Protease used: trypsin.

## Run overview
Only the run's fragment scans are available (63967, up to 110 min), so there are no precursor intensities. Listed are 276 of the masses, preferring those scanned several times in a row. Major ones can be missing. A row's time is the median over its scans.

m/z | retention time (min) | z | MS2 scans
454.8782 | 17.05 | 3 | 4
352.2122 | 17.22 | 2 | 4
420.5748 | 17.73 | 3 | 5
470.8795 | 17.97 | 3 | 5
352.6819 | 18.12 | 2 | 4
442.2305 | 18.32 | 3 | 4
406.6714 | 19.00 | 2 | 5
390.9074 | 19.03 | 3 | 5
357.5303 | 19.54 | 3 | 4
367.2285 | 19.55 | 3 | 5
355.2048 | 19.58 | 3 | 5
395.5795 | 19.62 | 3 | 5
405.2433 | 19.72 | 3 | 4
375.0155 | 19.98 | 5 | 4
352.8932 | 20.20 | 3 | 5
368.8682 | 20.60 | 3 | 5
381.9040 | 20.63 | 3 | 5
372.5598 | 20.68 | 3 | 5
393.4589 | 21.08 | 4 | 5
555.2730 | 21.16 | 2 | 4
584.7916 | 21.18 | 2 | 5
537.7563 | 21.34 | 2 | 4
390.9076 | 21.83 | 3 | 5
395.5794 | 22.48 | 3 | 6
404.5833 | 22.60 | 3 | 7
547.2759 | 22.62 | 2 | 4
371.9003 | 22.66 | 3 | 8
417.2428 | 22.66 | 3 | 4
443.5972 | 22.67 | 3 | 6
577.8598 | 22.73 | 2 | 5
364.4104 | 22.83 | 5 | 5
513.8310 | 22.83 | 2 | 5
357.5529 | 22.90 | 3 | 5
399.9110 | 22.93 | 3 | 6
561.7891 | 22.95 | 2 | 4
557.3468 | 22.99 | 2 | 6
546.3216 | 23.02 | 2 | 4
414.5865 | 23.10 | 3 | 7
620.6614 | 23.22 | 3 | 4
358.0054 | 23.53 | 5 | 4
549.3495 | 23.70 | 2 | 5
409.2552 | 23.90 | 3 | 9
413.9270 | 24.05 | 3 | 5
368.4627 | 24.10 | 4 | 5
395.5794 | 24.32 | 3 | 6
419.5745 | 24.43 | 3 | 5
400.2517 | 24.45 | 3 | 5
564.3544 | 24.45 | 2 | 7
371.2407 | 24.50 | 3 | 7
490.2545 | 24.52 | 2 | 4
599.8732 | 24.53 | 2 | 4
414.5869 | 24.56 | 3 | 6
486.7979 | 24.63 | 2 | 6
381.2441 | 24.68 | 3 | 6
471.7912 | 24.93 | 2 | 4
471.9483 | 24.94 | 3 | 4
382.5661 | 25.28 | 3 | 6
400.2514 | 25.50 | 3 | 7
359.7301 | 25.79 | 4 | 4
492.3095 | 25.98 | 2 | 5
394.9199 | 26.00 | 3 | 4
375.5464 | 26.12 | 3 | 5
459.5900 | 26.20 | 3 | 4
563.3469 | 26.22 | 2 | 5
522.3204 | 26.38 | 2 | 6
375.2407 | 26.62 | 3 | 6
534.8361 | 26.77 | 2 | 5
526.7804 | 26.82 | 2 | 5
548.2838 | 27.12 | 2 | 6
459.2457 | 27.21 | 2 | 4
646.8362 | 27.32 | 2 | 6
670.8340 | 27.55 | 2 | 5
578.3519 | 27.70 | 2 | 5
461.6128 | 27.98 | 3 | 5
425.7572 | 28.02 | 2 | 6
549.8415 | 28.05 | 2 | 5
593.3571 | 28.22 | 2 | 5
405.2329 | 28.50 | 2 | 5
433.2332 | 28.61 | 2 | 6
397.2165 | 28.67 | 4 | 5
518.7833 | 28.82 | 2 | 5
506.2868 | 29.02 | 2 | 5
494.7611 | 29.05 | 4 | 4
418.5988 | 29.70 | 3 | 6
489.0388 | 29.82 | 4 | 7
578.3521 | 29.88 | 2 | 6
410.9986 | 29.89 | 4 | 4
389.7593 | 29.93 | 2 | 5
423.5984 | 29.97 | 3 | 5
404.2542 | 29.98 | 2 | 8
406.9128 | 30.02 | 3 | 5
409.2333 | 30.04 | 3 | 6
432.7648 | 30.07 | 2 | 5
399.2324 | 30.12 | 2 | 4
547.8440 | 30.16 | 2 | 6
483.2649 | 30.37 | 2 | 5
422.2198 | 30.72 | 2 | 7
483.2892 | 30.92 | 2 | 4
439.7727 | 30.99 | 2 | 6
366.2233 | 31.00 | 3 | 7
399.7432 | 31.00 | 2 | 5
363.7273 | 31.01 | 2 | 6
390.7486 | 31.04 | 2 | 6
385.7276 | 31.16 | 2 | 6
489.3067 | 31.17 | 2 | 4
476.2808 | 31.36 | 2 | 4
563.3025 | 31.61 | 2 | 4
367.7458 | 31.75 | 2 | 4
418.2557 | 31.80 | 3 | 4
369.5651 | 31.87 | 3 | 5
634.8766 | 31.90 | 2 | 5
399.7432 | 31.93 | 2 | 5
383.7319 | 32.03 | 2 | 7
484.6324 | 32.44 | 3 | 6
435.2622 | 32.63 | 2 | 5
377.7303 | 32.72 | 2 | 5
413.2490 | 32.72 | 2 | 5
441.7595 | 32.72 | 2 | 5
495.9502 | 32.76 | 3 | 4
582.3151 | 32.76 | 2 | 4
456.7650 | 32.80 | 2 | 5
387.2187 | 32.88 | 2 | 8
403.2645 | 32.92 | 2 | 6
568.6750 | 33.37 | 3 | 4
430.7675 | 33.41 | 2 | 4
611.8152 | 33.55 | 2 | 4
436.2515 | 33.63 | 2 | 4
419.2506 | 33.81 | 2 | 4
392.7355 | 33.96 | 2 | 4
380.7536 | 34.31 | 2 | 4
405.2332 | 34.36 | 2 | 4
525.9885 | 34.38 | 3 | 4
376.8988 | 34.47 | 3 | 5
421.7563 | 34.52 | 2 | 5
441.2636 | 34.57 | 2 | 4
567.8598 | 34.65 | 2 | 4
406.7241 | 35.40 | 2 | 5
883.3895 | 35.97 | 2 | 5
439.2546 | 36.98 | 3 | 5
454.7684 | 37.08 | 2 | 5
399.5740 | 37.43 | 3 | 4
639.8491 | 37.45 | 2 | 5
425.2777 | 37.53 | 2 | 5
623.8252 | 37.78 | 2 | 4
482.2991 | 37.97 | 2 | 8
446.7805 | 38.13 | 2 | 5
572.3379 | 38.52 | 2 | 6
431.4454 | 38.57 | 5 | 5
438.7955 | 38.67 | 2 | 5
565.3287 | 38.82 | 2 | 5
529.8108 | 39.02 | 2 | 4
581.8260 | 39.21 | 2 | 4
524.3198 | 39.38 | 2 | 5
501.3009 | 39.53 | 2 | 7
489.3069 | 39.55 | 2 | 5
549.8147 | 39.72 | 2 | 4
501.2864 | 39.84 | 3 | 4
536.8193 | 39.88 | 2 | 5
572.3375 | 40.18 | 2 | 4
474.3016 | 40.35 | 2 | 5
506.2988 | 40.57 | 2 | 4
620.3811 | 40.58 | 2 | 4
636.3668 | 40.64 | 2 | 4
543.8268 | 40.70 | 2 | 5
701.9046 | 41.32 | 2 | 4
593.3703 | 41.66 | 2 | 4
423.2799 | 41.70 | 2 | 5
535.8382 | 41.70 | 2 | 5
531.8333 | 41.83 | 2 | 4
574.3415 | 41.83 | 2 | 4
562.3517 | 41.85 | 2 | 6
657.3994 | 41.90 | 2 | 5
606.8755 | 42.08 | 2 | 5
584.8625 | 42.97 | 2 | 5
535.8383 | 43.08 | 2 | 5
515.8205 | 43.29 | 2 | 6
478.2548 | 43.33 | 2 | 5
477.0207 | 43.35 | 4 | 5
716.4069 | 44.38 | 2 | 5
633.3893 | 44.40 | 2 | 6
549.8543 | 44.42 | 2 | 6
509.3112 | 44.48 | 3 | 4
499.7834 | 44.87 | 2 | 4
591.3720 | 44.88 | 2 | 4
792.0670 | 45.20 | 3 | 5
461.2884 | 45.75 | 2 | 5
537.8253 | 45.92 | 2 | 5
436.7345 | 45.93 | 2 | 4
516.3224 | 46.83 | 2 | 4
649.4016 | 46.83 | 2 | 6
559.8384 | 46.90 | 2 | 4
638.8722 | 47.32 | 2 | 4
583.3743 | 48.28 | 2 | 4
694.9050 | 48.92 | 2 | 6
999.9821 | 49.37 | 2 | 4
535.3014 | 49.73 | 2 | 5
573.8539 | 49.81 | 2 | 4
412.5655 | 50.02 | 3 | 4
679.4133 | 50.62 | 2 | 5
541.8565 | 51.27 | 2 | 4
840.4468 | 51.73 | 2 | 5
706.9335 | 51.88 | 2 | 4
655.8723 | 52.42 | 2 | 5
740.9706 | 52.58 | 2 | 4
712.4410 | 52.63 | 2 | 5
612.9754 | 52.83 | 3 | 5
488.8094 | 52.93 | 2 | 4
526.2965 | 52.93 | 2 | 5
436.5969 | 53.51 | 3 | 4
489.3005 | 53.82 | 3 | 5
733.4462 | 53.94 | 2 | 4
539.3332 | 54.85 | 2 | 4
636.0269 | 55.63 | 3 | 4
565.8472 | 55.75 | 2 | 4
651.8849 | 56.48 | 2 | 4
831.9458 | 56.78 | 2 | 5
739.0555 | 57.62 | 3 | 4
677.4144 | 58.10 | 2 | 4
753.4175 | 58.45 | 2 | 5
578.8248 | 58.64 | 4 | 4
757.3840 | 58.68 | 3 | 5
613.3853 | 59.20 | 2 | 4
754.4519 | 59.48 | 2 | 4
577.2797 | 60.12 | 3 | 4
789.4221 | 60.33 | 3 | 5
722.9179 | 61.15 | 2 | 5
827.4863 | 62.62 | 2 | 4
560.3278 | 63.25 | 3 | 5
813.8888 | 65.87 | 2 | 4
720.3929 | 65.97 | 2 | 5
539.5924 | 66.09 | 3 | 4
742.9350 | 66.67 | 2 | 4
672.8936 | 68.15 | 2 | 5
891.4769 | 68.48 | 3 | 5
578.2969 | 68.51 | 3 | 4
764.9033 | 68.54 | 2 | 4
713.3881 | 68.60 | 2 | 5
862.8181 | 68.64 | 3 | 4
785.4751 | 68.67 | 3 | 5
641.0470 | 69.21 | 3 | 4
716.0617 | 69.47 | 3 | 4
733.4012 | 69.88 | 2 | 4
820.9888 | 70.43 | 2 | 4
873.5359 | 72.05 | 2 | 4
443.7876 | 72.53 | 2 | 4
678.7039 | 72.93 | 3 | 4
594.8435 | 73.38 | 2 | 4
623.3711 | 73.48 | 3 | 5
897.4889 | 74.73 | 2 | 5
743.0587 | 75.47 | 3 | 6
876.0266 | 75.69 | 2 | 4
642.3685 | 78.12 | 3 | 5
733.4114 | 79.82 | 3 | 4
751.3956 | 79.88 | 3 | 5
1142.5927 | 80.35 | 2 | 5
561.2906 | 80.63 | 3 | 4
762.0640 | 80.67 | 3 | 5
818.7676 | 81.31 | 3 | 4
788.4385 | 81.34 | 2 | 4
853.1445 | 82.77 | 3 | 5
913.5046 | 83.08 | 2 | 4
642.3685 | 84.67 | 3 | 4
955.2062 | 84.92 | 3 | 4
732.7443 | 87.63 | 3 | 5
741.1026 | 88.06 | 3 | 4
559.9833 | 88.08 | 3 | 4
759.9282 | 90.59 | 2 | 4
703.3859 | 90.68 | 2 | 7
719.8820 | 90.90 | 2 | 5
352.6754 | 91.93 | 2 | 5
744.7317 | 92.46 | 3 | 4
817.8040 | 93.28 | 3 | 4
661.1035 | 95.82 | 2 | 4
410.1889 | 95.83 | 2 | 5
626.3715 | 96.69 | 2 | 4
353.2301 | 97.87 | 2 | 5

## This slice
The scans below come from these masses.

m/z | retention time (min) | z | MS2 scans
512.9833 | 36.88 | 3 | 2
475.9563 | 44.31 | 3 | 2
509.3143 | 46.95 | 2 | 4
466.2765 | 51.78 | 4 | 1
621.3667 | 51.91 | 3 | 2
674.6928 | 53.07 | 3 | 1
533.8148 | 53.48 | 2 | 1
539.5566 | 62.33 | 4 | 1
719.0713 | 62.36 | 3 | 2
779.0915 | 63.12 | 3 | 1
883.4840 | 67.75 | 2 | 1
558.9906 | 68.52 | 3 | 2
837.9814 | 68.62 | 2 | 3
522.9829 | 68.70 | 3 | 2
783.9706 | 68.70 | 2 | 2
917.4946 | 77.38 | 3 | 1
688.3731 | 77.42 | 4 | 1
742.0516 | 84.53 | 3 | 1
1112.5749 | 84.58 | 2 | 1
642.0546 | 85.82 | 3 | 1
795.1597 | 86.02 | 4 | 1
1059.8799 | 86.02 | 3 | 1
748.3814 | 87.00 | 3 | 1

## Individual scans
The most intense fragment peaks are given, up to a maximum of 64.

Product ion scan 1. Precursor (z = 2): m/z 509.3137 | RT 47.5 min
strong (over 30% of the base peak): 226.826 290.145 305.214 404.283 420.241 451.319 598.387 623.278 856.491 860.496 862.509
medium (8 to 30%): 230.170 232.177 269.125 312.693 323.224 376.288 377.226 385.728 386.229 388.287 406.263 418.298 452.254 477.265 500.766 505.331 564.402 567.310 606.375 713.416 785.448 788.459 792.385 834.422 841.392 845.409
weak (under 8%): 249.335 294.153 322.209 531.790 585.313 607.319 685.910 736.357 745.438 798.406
Best candidate: none found

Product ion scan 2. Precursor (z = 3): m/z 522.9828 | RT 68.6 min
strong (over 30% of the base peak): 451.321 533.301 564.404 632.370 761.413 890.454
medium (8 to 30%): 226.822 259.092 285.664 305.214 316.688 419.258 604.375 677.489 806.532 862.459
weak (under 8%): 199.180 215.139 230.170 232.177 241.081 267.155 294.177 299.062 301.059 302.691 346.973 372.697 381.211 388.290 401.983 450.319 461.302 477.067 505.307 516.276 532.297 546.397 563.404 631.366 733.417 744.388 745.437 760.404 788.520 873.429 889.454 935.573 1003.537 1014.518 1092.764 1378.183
Best candidate: (+304.21)-NNVEELLK(+304.21) [0.75]; (+304.21)-NNVEELIK(+304.21) [0.20]
Mass alone cannot separate the I and L versions.
Labelled peaks (first sequence): 451.321 = y1, 533.301 = b2, 890.454 = b5, 564.404 = y2, 632.370 = b3, 761.413 = b4, 419.258 = b1, 259.092 = internal EE, 677.489 = y3, 604.375 = a3, 806.532 = y4, 305.214 = tag ion, 862.459 = a5, 1003.537 = b6, 505.307 = a2, 241.081 = internal EE-H2O, 935.573 = y5, 873.429 = b5-NH3, 733.417 = a4, 744.388 = b4-NH3, 516.276 = b2-NH3, 788.520 = y4-H2O, 546.397 = y2-H2O

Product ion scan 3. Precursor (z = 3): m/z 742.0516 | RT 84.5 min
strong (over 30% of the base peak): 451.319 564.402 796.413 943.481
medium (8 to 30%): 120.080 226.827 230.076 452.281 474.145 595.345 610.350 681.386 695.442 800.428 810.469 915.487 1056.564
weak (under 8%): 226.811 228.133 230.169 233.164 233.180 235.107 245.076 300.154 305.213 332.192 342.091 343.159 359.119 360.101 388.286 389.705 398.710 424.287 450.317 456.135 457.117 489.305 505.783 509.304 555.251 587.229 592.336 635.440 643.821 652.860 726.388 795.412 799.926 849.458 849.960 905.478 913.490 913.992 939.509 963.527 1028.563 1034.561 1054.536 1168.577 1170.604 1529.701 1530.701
Best candidate: (+304.21)-FGTADFINDEDMLK(+304.21) [0.99]
Labelled peaks: 796.413 = b5, 451.319 = y1, 943.481 = b6, 564.402 = y2, 120.080 = Imm-F, 1056.564 = b7, 695.442 = y3, 610.350 = b3, 810.469 = y4, 681.386 = b4, 452.281 = b1, 915.487 = a6, 474.145 = internal NDED, 230.076 = internal ND, 360.101 = internal DED, 509.304 = b2, 305.213 = tag ion, 228.133 = internal IN, 1168.577 = y7, 359.119 = internal NDE, 245.076 = internal DE, 939.509 = y5, 1028.563 = a7, 342.091 = internal DED-H2O, 1054.536 = y6, 592.336 = b3-H2O, 1170.604 = b8, 343.159 = internal IND, 424.287 = a1, 1530.701 = b11 iso1, 1529.701 = b11

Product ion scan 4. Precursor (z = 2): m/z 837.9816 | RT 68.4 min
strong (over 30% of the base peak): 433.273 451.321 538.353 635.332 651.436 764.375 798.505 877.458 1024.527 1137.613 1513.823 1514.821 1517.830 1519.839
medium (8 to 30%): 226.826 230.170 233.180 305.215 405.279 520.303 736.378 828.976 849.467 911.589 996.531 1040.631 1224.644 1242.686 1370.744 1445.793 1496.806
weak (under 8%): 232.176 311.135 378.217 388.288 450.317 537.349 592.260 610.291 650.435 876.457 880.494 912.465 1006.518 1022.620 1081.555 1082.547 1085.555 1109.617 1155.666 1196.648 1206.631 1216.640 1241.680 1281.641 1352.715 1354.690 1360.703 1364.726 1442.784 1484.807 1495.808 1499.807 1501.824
Best candidate: (+304.21)-QSDELFLSK(+304.21) [0.99]
Labelled peaks: 1024.527 = b6, 877.458 = b5, 538.353 = y2, 764.375 = b4, 1137.613 = b7, 651.436 = y3, 433.273 = b1, 635.332 = b3, 451.321 = y1, 798.505 = y4, 1242.686 = y8, 1040.631 = y6, 305.215 = tag ion, 911.589 = y5, 1224.644 = b8, 828.976 = prec-H2O++, 996.531 = a6, 405.279 = a1, 736.378 = a4, 520.303 = b2, 849.467 = a5, 1155.666 = y7, 1206.631 = b8-H2O, 1022.620 = y6-H2O, 1109.617 = a7, 1196.648 = a8, 1006.518 = b6-H2O

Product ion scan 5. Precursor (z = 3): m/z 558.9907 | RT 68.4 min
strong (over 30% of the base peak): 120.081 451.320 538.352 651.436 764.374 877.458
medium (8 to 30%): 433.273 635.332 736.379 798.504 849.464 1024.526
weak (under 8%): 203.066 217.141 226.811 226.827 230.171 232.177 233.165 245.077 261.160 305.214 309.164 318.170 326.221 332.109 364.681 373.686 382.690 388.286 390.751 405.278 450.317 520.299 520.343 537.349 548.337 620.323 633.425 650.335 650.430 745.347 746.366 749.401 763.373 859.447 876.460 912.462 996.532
The same neutral mass as scan 4, at another charge and at about the same time. The peaks in common include scan 4's b3, b4, b5, b6, y1, y2, y3 and y4.
Best candidate: (+304.21)-QSDELFLSK(+304.21) [0.99]
Labelled peaks: 764.374 = b4, 538.352 = y2, 877.458 = b5, 120.081 = Imm-F, 651.436 = y3, 451.320 = y1, 635.332 = b3, 433.273 = b1, 1024.526 = b6, 849.464 = a5, 798.504 = y4, 736.379 = a4, 233.165 = internal LF-CO, 996.532 = a6, 305.214 = tag ion, 520.299 = b2, 633.425 = y3-H2O, 261.160 = internal LF, 859.447 = b5-H2O, 520.343 = y2-H2O, 245.077 = internal DE, 390.751 = y4-H2O++, 203.066 = internal SD, 332.109 = internal SDE, 746.366 = b4-H2O, 326.221 = y3++, 405.278 = a1

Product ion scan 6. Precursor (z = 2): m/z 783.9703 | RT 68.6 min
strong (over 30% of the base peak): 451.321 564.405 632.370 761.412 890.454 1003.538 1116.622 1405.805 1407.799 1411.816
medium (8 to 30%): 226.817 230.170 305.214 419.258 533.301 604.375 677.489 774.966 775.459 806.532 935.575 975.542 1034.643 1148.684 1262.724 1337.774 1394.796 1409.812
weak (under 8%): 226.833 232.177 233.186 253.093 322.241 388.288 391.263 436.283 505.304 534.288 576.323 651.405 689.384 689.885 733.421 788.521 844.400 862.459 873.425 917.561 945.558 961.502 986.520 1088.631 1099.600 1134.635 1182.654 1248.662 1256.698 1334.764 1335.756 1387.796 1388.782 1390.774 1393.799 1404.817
Best candidate: (+304.21)-NNVEELLK(+304.21) [0.75]; (+304.21)-NNVEELIK(+304.21) [0.20]
Mass alone cannot separate the I and L versions.
Labelled peaks (first sequence): 1003.538 = b6, 890.454 = b5, 451.321 = y1, 1116.622 = b7, 761.412 = b4, 632.370 = b3, 564.405 = y2, 533.301 = b2, 935.575 = y5, 775.459 = prec-NH3++, 806.532 = y4, 677.489 = y3, 419.258 = b1, 604.375 = a3, 305.214 = tag ion, 1148.684 = y7, 774.966 = prec-H2O++, 1034.643 = y6, 975.542 = a6, 862.459 = a5, 733.421 = a4, 505.304 = a2, 986.520 = b6-NH3, 873.425 = b5-NH3, 788.521 = y4-H2O, 1088.631 = a7, 917.561 = y5-H2O, 1099.600 = b7-NH3, 391.263 = a1

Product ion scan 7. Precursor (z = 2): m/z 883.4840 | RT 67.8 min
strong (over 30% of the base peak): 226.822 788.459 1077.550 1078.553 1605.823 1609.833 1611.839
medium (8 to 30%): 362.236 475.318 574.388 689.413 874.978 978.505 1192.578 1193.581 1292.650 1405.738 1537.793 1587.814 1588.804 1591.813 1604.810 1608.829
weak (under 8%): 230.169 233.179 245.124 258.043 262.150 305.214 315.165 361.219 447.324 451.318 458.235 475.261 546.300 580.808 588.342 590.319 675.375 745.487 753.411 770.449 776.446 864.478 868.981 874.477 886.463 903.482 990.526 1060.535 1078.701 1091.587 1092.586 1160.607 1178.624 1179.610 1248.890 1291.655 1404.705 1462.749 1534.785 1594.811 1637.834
Best candidate: (+304.21)-GLVDSSDLSLNVSR [0.99]
Labelled peaks: 788.459 = y7, 1078.553 = y10 iso1, 1077.550 = y10, 689.413 = b4, 978.505 = b7, 475.318 = b2, 874.978 = prec-NH3++, 1193.581 = y11 iso1, 362.236 = b1, 574.388 = b3, 1192.578 = y11, 1405.738 = b11, 262.150 = y2, 675.375 = y6, 447.324 = a2, 475.261 = y4, 245.124 = y2-NH3, 305.214 = tag ion, 1291.655 = y12, 874.477 = prec-H2O++, 1178.624 = b9, 1160.607 = b9-H2O, 588.342 = y5, 361.219 = y3, 458.235 = y4-NH3, 903.482 = y8, 1091.587 = b8, 776.446 = b5, 1060.535 = y10-NH3, 990.526 = y9, 770.449 = y7-H2O, 886.463 = y8-NH3, 315.165 = internal SLN

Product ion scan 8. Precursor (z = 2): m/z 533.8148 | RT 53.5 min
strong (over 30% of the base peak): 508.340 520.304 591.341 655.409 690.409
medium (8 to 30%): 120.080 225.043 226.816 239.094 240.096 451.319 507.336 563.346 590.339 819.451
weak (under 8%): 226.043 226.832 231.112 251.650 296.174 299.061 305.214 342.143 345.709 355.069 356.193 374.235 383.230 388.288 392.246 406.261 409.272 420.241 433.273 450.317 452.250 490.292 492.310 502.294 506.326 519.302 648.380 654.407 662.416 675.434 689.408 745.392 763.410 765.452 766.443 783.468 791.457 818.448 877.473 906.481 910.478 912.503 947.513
Best candidate: unassigned
A peptide near this m/z would explain some peaks: (+304.21)-SQAVEQFGK(+304.21) [z=3] - 451.319 = y1, 508.340 = y2, 520.304 = b2, 591.341 = b3, 655.409 = y3, 690.409 = b4, 783.468 = y4, 819.451 = b5, 947.513 = b6

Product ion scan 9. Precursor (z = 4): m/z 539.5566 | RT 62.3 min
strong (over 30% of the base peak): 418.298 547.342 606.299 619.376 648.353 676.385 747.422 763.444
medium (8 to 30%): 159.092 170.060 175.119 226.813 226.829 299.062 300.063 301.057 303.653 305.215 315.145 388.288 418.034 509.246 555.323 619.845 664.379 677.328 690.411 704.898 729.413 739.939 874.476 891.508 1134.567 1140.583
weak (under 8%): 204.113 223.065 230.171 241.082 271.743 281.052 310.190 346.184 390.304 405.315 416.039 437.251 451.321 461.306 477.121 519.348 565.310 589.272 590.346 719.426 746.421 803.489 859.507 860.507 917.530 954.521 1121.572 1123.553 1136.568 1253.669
Best candidate: (+304.21)-IEEALGEK(+304.21)APYNGR [0.99]
Labelled peaks: 747.422 = b4, 648.353 = y9++, 676.385 = b3, 606.299 = y5, 547.342 = b2, 418.298 = b1, 619.376 = internal GEK(+304.21), 303.653 = y5++, 704.898 = y10++, 555.323 = y7++, 305.215 = tag ion, 619.845 = y8++, 509.246 = y4, 175.119 = y1, 729.413 = b4-H2O, 690.411 = internal GEK(+304.21)A, 739.939 = b8++, 719.426 = a4, 390.304 = a1, 346.184 = y3, 589.272 = y5-NH3, 860.507 = b5, 519.348 = a2, 917.530 = b6

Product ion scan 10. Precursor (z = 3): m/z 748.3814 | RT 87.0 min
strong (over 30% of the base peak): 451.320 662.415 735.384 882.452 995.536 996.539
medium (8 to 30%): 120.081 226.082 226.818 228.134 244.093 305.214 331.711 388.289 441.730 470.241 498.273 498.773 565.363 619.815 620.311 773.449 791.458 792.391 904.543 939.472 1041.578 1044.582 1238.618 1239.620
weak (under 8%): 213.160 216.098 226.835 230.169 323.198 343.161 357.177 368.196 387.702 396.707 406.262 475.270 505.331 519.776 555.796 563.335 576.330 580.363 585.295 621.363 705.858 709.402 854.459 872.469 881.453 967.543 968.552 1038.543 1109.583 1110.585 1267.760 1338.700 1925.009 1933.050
Best candidate: (+304.21)-EAATDFVMAMYEEK(+304.21) [0.90]
Labelled peaks: 451.320 = y1, 120.081 = Imm-F, 939.472 = b6, 305.214 = tag ion, 406.262 = a1, 709.402 = y3, 580.363 = y2, 872.469 = y4, 854.459 = y4-H2O, 1038.543 = b7, 576.330 = b3, 563.335 = y2-NH3
Probably mixed in: (+304.21)-TVDDFINEVIEPNK(+304.21) [z=3] - 505.331 = b2, 565.363 = y2, 662.415 = y3, 735.384 = b4, 791.458 = y4, 882.452 = b5, 904.543 = y5, 995.536 = b6, 1109.583 = b7, 1238.618 = b8

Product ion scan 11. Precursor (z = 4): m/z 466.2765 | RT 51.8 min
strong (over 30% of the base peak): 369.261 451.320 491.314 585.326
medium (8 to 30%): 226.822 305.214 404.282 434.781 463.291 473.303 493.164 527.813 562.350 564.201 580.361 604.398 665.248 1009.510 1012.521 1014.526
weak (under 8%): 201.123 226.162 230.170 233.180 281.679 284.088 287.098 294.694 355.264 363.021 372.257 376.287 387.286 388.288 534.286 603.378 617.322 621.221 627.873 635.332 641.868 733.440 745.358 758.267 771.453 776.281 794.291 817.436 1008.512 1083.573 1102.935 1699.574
Best candidate: (+304.21)-K(+304.21)MGEDLEK(+304.21) [0.99]
Labelled peaks: 585.326 = b5++, 451.320 = y1, 369.261 = b1++, 580.361 = y2, 527.813 = b4++, 463.291 = b3++, 434.781 = b2++, 305.214 = tag ion, 562.350 = y2-H2O, 281.679 = y2-H2O++, 641.868 = b6++, 226.162 = y1++

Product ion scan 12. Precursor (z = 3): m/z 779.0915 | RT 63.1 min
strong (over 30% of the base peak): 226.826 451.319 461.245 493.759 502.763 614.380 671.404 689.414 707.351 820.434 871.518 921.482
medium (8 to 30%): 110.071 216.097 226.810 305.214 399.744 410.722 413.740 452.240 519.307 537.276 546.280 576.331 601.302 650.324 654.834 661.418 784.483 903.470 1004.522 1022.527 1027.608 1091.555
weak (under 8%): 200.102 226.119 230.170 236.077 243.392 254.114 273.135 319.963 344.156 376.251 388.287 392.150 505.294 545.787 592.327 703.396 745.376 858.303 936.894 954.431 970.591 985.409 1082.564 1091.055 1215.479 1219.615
Best candidate: (+304.21)-AESDITTSQAGVSLGYK(+304.21) [0.99]
Labelled peaks: 671.404 = y3, 707.351 = b4, 451.319 = y1, 820.434 = b5, 871.518 = y5, 921.482 = b6, 614.380 = y2, 784.483 = y4, 903.470 = b6-H2O, 1027.608 = y7, 1004.522 = b7-H2O, 1022.527 = b7, 305.214 = tag ion, 1091.555 = b8-H2O, 216.097 = internal SQ, 970.591 = y6, 592.327 = b3, 505.294 = b2, 376.251 = b1, 200.102 = internal QA, 344.156 = internal SQAG, 1219.615 = b9-H2O

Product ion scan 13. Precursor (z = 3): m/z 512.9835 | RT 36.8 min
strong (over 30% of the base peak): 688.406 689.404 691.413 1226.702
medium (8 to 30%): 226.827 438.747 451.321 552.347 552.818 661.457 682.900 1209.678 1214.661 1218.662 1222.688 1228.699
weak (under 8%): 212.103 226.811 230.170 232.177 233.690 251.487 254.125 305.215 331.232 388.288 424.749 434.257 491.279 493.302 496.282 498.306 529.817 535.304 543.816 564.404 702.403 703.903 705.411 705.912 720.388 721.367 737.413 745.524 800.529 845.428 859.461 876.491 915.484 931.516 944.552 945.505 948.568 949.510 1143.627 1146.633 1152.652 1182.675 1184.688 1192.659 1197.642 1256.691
Best candidate: (+304.21)-ETANRPLK(+304.21) [0.99]
Labelled peaks: 661.457 = y3, 438.747 = b5++, 451.321 = y1, 552.347 = y7++, 434.257 = b1, 564.404 = y2, 305.215 = tag ion, 535.304 = b2, 859.461 = b5-NH3, 720.388 = b4, 331.232 = y3++, 543.816 = b7++, 800.529 = y4-NH3, 876.491 = b5

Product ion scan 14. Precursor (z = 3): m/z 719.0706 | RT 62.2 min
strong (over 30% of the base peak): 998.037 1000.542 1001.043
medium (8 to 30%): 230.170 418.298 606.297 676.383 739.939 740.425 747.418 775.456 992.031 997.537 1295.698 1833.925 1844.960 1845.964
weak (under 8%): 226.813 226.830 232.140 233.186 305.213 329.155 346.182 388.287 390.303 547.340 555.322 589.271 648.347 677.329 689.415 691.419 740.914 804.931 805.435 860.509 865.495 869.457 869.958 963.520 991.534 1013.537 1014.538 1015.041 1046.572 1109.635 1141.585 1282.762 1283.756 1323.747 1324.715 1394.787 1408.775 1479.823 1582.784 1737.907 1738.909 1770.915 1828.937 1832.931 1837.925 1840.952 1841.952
The same neutral mass as scan 9, at another charge and at about the same time. Shared peaks include that scan's b3, b4, b5, b8++, y3, y5, y7++ and y9++.
Best candidate: (+304.21)-IEEALGEK(+304.21)APYNGR [0.99]
Labelled peaks: 606.297 = y5, 418.298 = b1, 676.383 = b3, 747.418 = b4, 775.456 = b9++, 739.939 = b8++, 1295.698 = y9, 677.329 = y6, 869.958 = y13++ iso1, 547.340 = b2, 305.213 = tag ion, 860.509 = b5, 869.457 = y13++, 805.435 = y12++ iso1, 390.303 = a1, 555.322 = y7++, 589.271 = y5-NH3, 804.931 = y12++, 1046.572 = b7, 648.347 = y9++, 1479.823 = y11, 1109.635 = y7, 1738.909 = y13 iso1, 1408.775 = y10, 232.140 = y2, 329.155 = y3-NH3, 1737.907 = y13, 346.182 = y3

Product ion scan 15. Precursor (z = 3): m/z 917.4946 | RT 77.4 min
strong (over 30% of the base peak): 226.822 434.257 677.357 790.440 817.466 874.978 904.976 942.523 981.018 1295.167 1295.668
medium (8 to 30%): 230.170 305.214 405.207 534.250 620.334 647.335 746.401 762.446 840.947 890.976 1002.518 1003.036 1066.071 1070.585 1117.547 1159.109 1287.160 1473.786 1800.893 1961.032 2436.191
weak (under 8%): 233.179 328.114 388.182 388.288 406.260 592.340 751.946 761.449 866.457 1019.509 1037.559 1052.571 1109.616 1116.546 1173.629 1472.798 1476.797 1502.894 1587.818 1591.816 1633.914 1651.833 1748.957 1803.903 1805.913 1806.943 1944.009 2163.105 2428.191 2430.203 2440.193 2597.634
Best candidate: (+304.21)-EWGLPDDMK(+304.21)QPVVIETER [0.99]
Labelled peaks: 942.523 = y8, 790.440 = b4, 981.018 = y14++, 434.257 = b1, 817.466 = y11++, 677.357 = b3, 874.978 = y12++, 904.976 = b10++, 647.335 = y5, 1117.547 = b7, 1961.032 = y14, 1159.109 = y17++, 1070.585 = y9, 405.207 = y3, 1002.518 = b6, 762.446 = a4, 840.947 = b9++, 746.401 = y6, 1003.036 = b12++, 620.334 = b2, 305.214 = tag ion, 534.250 = y4, 1066.071 = y16++, 1052.571 = b13++, 1019.509 = internal PDDMK(+304.21)Q, 592.340 = a2, 751.946 = y10++, 406.260 = a1, 1037.559 = y15++, 1633.914 = y11, 1173.629 = b15++, 328.114 = internal PDD, 866.457 = y12-NH3++, 1944.009 = y14-NH3, 388.182 = y3-NH3, 1748.957 = y12, 1502.894 = y10

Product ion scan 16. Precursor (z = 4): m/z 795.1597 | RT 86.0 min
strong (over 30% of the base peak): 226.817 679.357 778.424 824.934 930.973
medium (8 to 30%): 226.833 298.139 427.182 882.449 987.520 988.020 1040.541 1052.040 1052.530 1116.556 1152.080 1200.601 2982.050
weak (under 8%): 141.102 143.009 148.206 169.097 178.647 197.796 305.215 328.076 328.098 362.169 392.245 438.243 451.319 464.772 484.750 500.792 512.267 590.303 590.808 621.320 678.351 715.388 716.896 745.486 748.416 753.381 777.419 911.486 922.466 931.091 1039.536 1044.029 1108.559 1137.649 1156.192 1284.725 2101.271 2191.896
Best candidate: (+304.21)-SATDVPAEELPDSEMFLLGRPMLQAR [0.90]
Labelled peaks: 930.973 = y16++, 679.357 = b4, 778.424 = b5, 824.934 = y14++, 427.182 = internal PAEE, 298.139 = internal PAE, 988.020 = y17++ iso1, 1200.601 = y21++, 1152.080 = y20++, 1052.040 = y18++, 882.449 = y15++, 1116.556 = y19++, 987.520 = y17++, 715.388 = y6, 169.097 = internal PA, 911.486 = y8-NH3, 716.896 = y12++, 141.102 = internal PA-CO, 1137.649 = y10-NH3, 922.466 = y16-NH3++, 392.245 = b1, 305.215 = tag ion, 1284.725 = y11-NH3

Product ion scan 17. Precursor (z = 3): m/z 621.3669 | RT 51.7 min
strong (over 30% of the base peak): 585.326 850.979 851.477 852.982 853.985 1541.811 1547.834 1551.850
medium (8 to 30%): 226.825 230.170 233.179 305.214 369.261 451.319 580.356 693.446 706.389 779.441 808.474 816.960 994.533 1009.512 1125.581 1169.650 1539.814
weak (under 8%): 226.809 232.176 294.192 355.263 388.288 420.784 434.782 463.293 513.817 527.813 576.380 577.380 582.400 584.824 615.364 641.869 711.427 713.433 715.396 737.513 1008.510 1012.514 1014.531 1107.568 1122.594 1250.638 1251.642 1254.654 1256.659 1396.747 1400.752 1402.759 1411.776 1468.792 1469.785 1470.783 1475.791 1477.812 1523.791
The same neutral mass as scan 11, at another charge and at about the same time. The peaks in common include scan 11's b1++, b2++, b3++, b4++, b5++, b6++, y1 and y2.
Best candidate: (+304.21)-K(+304.21)MGEDLEK(+304.21) [0.99]
Labelled peaks: 585.326 = b5++, 693.446 = y3, 451.319 = y1, 706.389 = b7++, 305.214 = tag ion, 580.356 = y2, 369.261 = b1++, 1125.581 = y7, 994.533 = y6, 808.474 = y4, 1169.650 = b5, 527.813 = b4++, 641.869 = b6++, 615.364 = prec-H2O+++, 1411.776 = b7, 434.782 = b2++, 737.513 = b1, 463.293 = b3++, 1107.568 = y7-H2O

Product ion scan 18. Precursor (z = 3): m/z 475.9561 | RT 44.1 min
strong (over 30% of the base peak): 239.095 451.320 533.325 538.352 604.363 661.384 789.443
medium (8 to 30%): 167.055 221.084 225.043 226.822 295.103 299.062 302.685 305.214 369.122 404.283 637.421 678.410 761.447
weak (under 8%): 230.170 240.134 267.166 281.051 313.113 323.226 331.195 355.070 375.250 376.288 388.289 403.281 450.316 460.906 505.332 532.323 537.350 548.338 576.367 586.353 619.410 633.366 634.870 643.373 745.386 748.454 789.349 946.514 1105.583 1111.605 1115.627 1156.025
Best candidate: (+304.21)-VEAGQVSK(+304.21) [0.99]
Labelled peaks: 538.352 = y2, 533.325 = b2, 789.443 = b5, 604.363 = b3, 451.320 = y1, 661.384 = b4, 404.283 = b1, 637.421 = y3, 761.447 = a5, 305.214 = tag ion, 376.288 = a1, 576.367 = a3, 505.332 = a2, 586.353 = b3-H2O, 619.410 = y3-H2O, 643.373 = b4-H2O, 748.454 = y4-NH3

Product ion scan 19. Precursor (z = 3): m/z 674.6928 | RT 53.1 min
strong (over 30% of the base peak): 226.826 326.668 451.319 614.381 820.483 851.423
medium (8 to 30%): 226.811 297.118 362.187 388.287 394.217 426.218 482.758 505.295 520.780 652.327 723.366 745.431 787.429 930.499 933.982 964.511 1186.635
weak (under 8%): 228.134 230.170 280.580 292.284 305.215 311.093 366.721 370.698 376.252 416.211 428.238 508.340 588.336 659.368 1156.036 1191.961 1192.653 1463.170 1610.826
Best candidate: (+304.21)-AEM(+15.99)AQIQGQMYK(+304.21) [0.50]; (+304.21)-AEM(+15.99)AQLQGQMYK(+304.21) [0.50]
Mass alone cannot separate the I and L versions.
Labelled peaks (first sequence): 851.423 = b5, 451.319 = y1, 614.381 = y2, 745.431 = y3, 652.327 = b3, 930.499 = y5, 505.295 = b2, 723.366 = b4, 964.511 = b6, 787.429 = b5-CH4SO, 305.215 = tag ion, 659.368 = b4-CH4SO, 376.252 = b1

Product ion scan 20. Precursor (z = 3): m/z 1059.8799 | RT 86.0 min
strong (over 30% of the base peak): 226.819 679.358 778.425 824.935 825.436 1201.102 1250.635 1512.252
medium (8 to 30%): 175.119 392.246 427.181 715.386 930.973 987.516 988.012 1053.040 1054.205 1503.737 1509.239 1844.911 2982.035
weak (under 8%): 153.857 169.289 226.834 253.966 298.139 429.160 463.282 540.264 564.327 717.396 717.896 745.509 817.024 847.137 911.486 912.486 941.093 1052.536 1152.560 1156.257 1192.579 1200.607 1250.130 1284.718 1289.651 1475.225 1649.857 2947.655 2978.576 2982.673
The same neutral mass as scan 16, at another charge and at about the same time. Shared peaks include that scan's b1, b4, b5, y6, y14++, y16++, y17++ and y21++.
Best candidate: (+304.21)-SATDVPAEELPDSEMFLLGRPMLQAR [0.90]
Labelled peaks: 679.358 = b4, 825.436 = y14++ iso1, 778.425 = b5, 824.935 = y14++, 988.012 = y17++ iso1, 392.246 = b1, 427.181 = internal PAEE, 175.119 = y1, 715.386 = y6, 1054.205 = prec-NH3+++, 987.516 = y17++, 930.973 = y16++, 1250.130 = y22++, 912.486 = y8-NH3 iso1, 1284.718 = y11-NH3, 463.282 = b2, 564.327 = b3, 911.486 = y8-NH3, 1200.607 = y21++, 298.139 = internal PAE, 540.264 = internal PAEEL, 429.160 = internal PDSE

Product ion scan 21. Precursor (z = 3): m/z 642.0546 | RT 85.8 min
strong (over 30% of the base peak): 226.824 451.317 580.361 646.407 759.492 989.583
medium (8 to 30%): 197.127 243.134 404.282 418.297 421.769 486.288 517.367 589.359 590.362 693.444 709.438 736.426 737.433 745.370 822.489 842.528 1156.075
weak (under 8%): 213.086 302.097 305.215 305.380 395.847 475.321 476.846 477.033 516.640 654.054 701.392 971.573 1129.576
Best candidate: (+304.21)-VIELTEIEIEK(+304.21) [0.99]
Labelled peaks: 646.407 = b3, 451.317 = y1, 580.361 = y2, 989.583 = b6, 759.492 = b4, 693.444 = y3, 404.282 = b1, 822.489 = y4, 842.528 = b5-H2O, 243.134 = internal IE, 517.367 = b2, 971.573 = b6-H2O, 305.215 = tag ion

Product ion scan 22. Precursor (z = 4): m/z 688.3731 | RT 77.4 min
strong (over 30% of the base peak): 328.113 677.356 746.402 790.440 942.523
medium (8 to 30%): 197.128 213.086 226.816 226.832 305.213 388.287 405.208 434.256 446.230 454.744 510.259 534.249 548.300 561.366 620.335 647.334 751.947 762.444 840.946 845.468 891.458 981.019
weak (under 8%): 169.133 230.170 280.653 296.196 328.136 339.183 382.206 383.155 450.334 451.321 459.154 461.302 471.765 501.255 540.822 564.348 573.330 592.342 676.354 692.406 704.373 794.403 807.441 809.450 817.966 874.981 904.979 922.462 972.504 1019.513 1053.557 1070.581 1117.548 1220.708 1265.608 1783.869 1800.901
Same neutral mass as scan 15, in a different charge state and at about the same time. Shared peaks include scan 15's y4, y5, y6, y8, y9, y10++, y12++ and y14++.
Best candidate: (+304.21)-EWGLPDDMK(+304.21)QPVVIETER [0.99]
Labelled peaks: 677.356 = b3, 942.523 = y8, 790.440 = b4, 746.402 = y6, 328.113 = internal PDD, 434.256 = b1, 762.444 = a4, 647.334 = y5, 981.019 = y14++, 305.213 = tag ion, 845.468 = y7, 534.249 = y4, 840.946 = b9++, 620.335 = b2, 891.458 = internal PDDMK(+304.21), 405.208 = y3, 561.366 = internal K(+304.21)Q, 197.128 = internal PV, 213.086 = internal PD, 751.947 = y10++, 1070.581 = y9, 1053.557 = y9-NH3, 904.979 = b10++, 169.133 = internal PV-CO, 592.342 = a2, 1019.513 = internal PDDMK(+304.21)Q, 972.504 = y14-NH3++, 874.981 = y12++, 794.403 = internal DDMK(+304.21), 296.196 = internal PVV, 471.765 = y8++, 564.348 = internal MK(+304.21), 1117.548 = b7, 459.154 = internal PDDM, 692.406 = internal MK(+304.21)Q

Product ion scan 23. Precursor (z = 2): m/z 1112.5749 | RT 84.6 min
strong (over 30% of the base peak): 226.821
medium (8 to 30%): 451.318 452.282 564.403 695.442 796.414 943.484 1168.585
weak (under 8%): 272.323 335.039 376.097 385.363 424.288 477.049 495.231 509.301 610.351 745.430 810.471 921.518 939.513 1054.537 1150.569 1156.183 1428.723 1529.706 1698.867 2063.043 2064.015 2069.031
The same neutral mass as scan 3, at another charge and at about the same time. Recurring here: scan 3's b11, y1, y2, y3, y4, y5, y6 and y7.
Best candidate: (+304.21)-FGTADFINDEDMLK(+304.21) [0.99]
Labelled peaks: 796.414 = b5, 451.318 = y1, 695.442 = y3, 943.484 = b6, 564.403 = y2, 1168.585 = y7, 452.282 = b1, 610.351 = b3, 1529.706 = b11, 939.513 = y5, 1054.537 = y6, 810.471 = y4, 509.301 = b2, 424.288 = a1, 1428.723 = y9, 1150.569 = y7-H2O

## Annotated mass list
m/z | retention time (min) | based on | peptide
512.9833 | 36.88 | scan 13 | (+304.21)-ETANRPLK(+304.21)
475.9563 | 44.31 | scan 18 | (+304.21)-VEAGQVSK(+304.21)
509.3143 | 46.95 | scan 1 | no label
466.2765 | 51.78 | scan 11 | (+304.21)-K(+304.21)MGEDLEK(+304.21)
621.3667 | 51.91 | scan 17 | (+304.21)-K(+304.21)MGEDLEK(+304.21)
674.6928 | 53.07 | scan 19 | (+304.21)-AEM(+15.99)AQIQGQMYK(+304.21) (I or L uncertain)
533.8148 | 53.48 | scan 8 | no label
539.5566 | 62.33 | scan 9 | (+304.21)-IEEALGEK(+304.21)APYNGR
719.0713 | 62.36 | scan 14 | (+304.21)-IEEALGEK(+304.21)APYNGR
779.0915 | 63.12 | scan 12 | (+304.21)-AESDITTSQAGVSLGYK(+304.21)
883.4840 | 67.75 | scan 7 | (+304.21)-GLVDSSDLSLNVSR
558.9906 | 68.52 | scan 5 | (+304.21)-QSDELFLSK(+304.21)
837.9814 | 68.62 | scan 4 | (+304.21)-QSDELFLSK(+304.21)
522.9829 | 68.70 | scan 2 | (+304.21)-NNVEELLK(+304.21) (I or L uncertain)
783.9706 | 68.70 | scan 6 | (+304.21)-NNVEELLK(+304.21) (I or L uncertain)
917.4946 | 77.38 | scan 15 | (+304.21)-EWGLPDDMK(+304.21)QPVVIETER
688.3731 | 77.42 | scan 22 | (+304.21)-EWGLPDDMK(+304.21)QPVVIETER
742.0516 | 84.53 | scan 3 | (+304.21)-FGTADFINDEDMLK(+304.21)
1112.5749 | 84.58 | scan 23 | (+304.21)-FGTADFINDEDMLK(+304.21)
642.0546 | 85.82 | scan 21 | (+304.21)-VIELTEIEIEK(+304.21)
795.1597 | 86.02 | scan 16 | (+304.21)-SATDVPAEELPDSEMFLLGRPMLQAR
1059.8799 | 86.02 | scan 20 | (+304.21)-SATDVPAEELPDSEMFLLGRPMLQAR
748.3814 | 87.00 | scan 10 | (+304.21)-EAATDFVMAMYEEK(+304.21)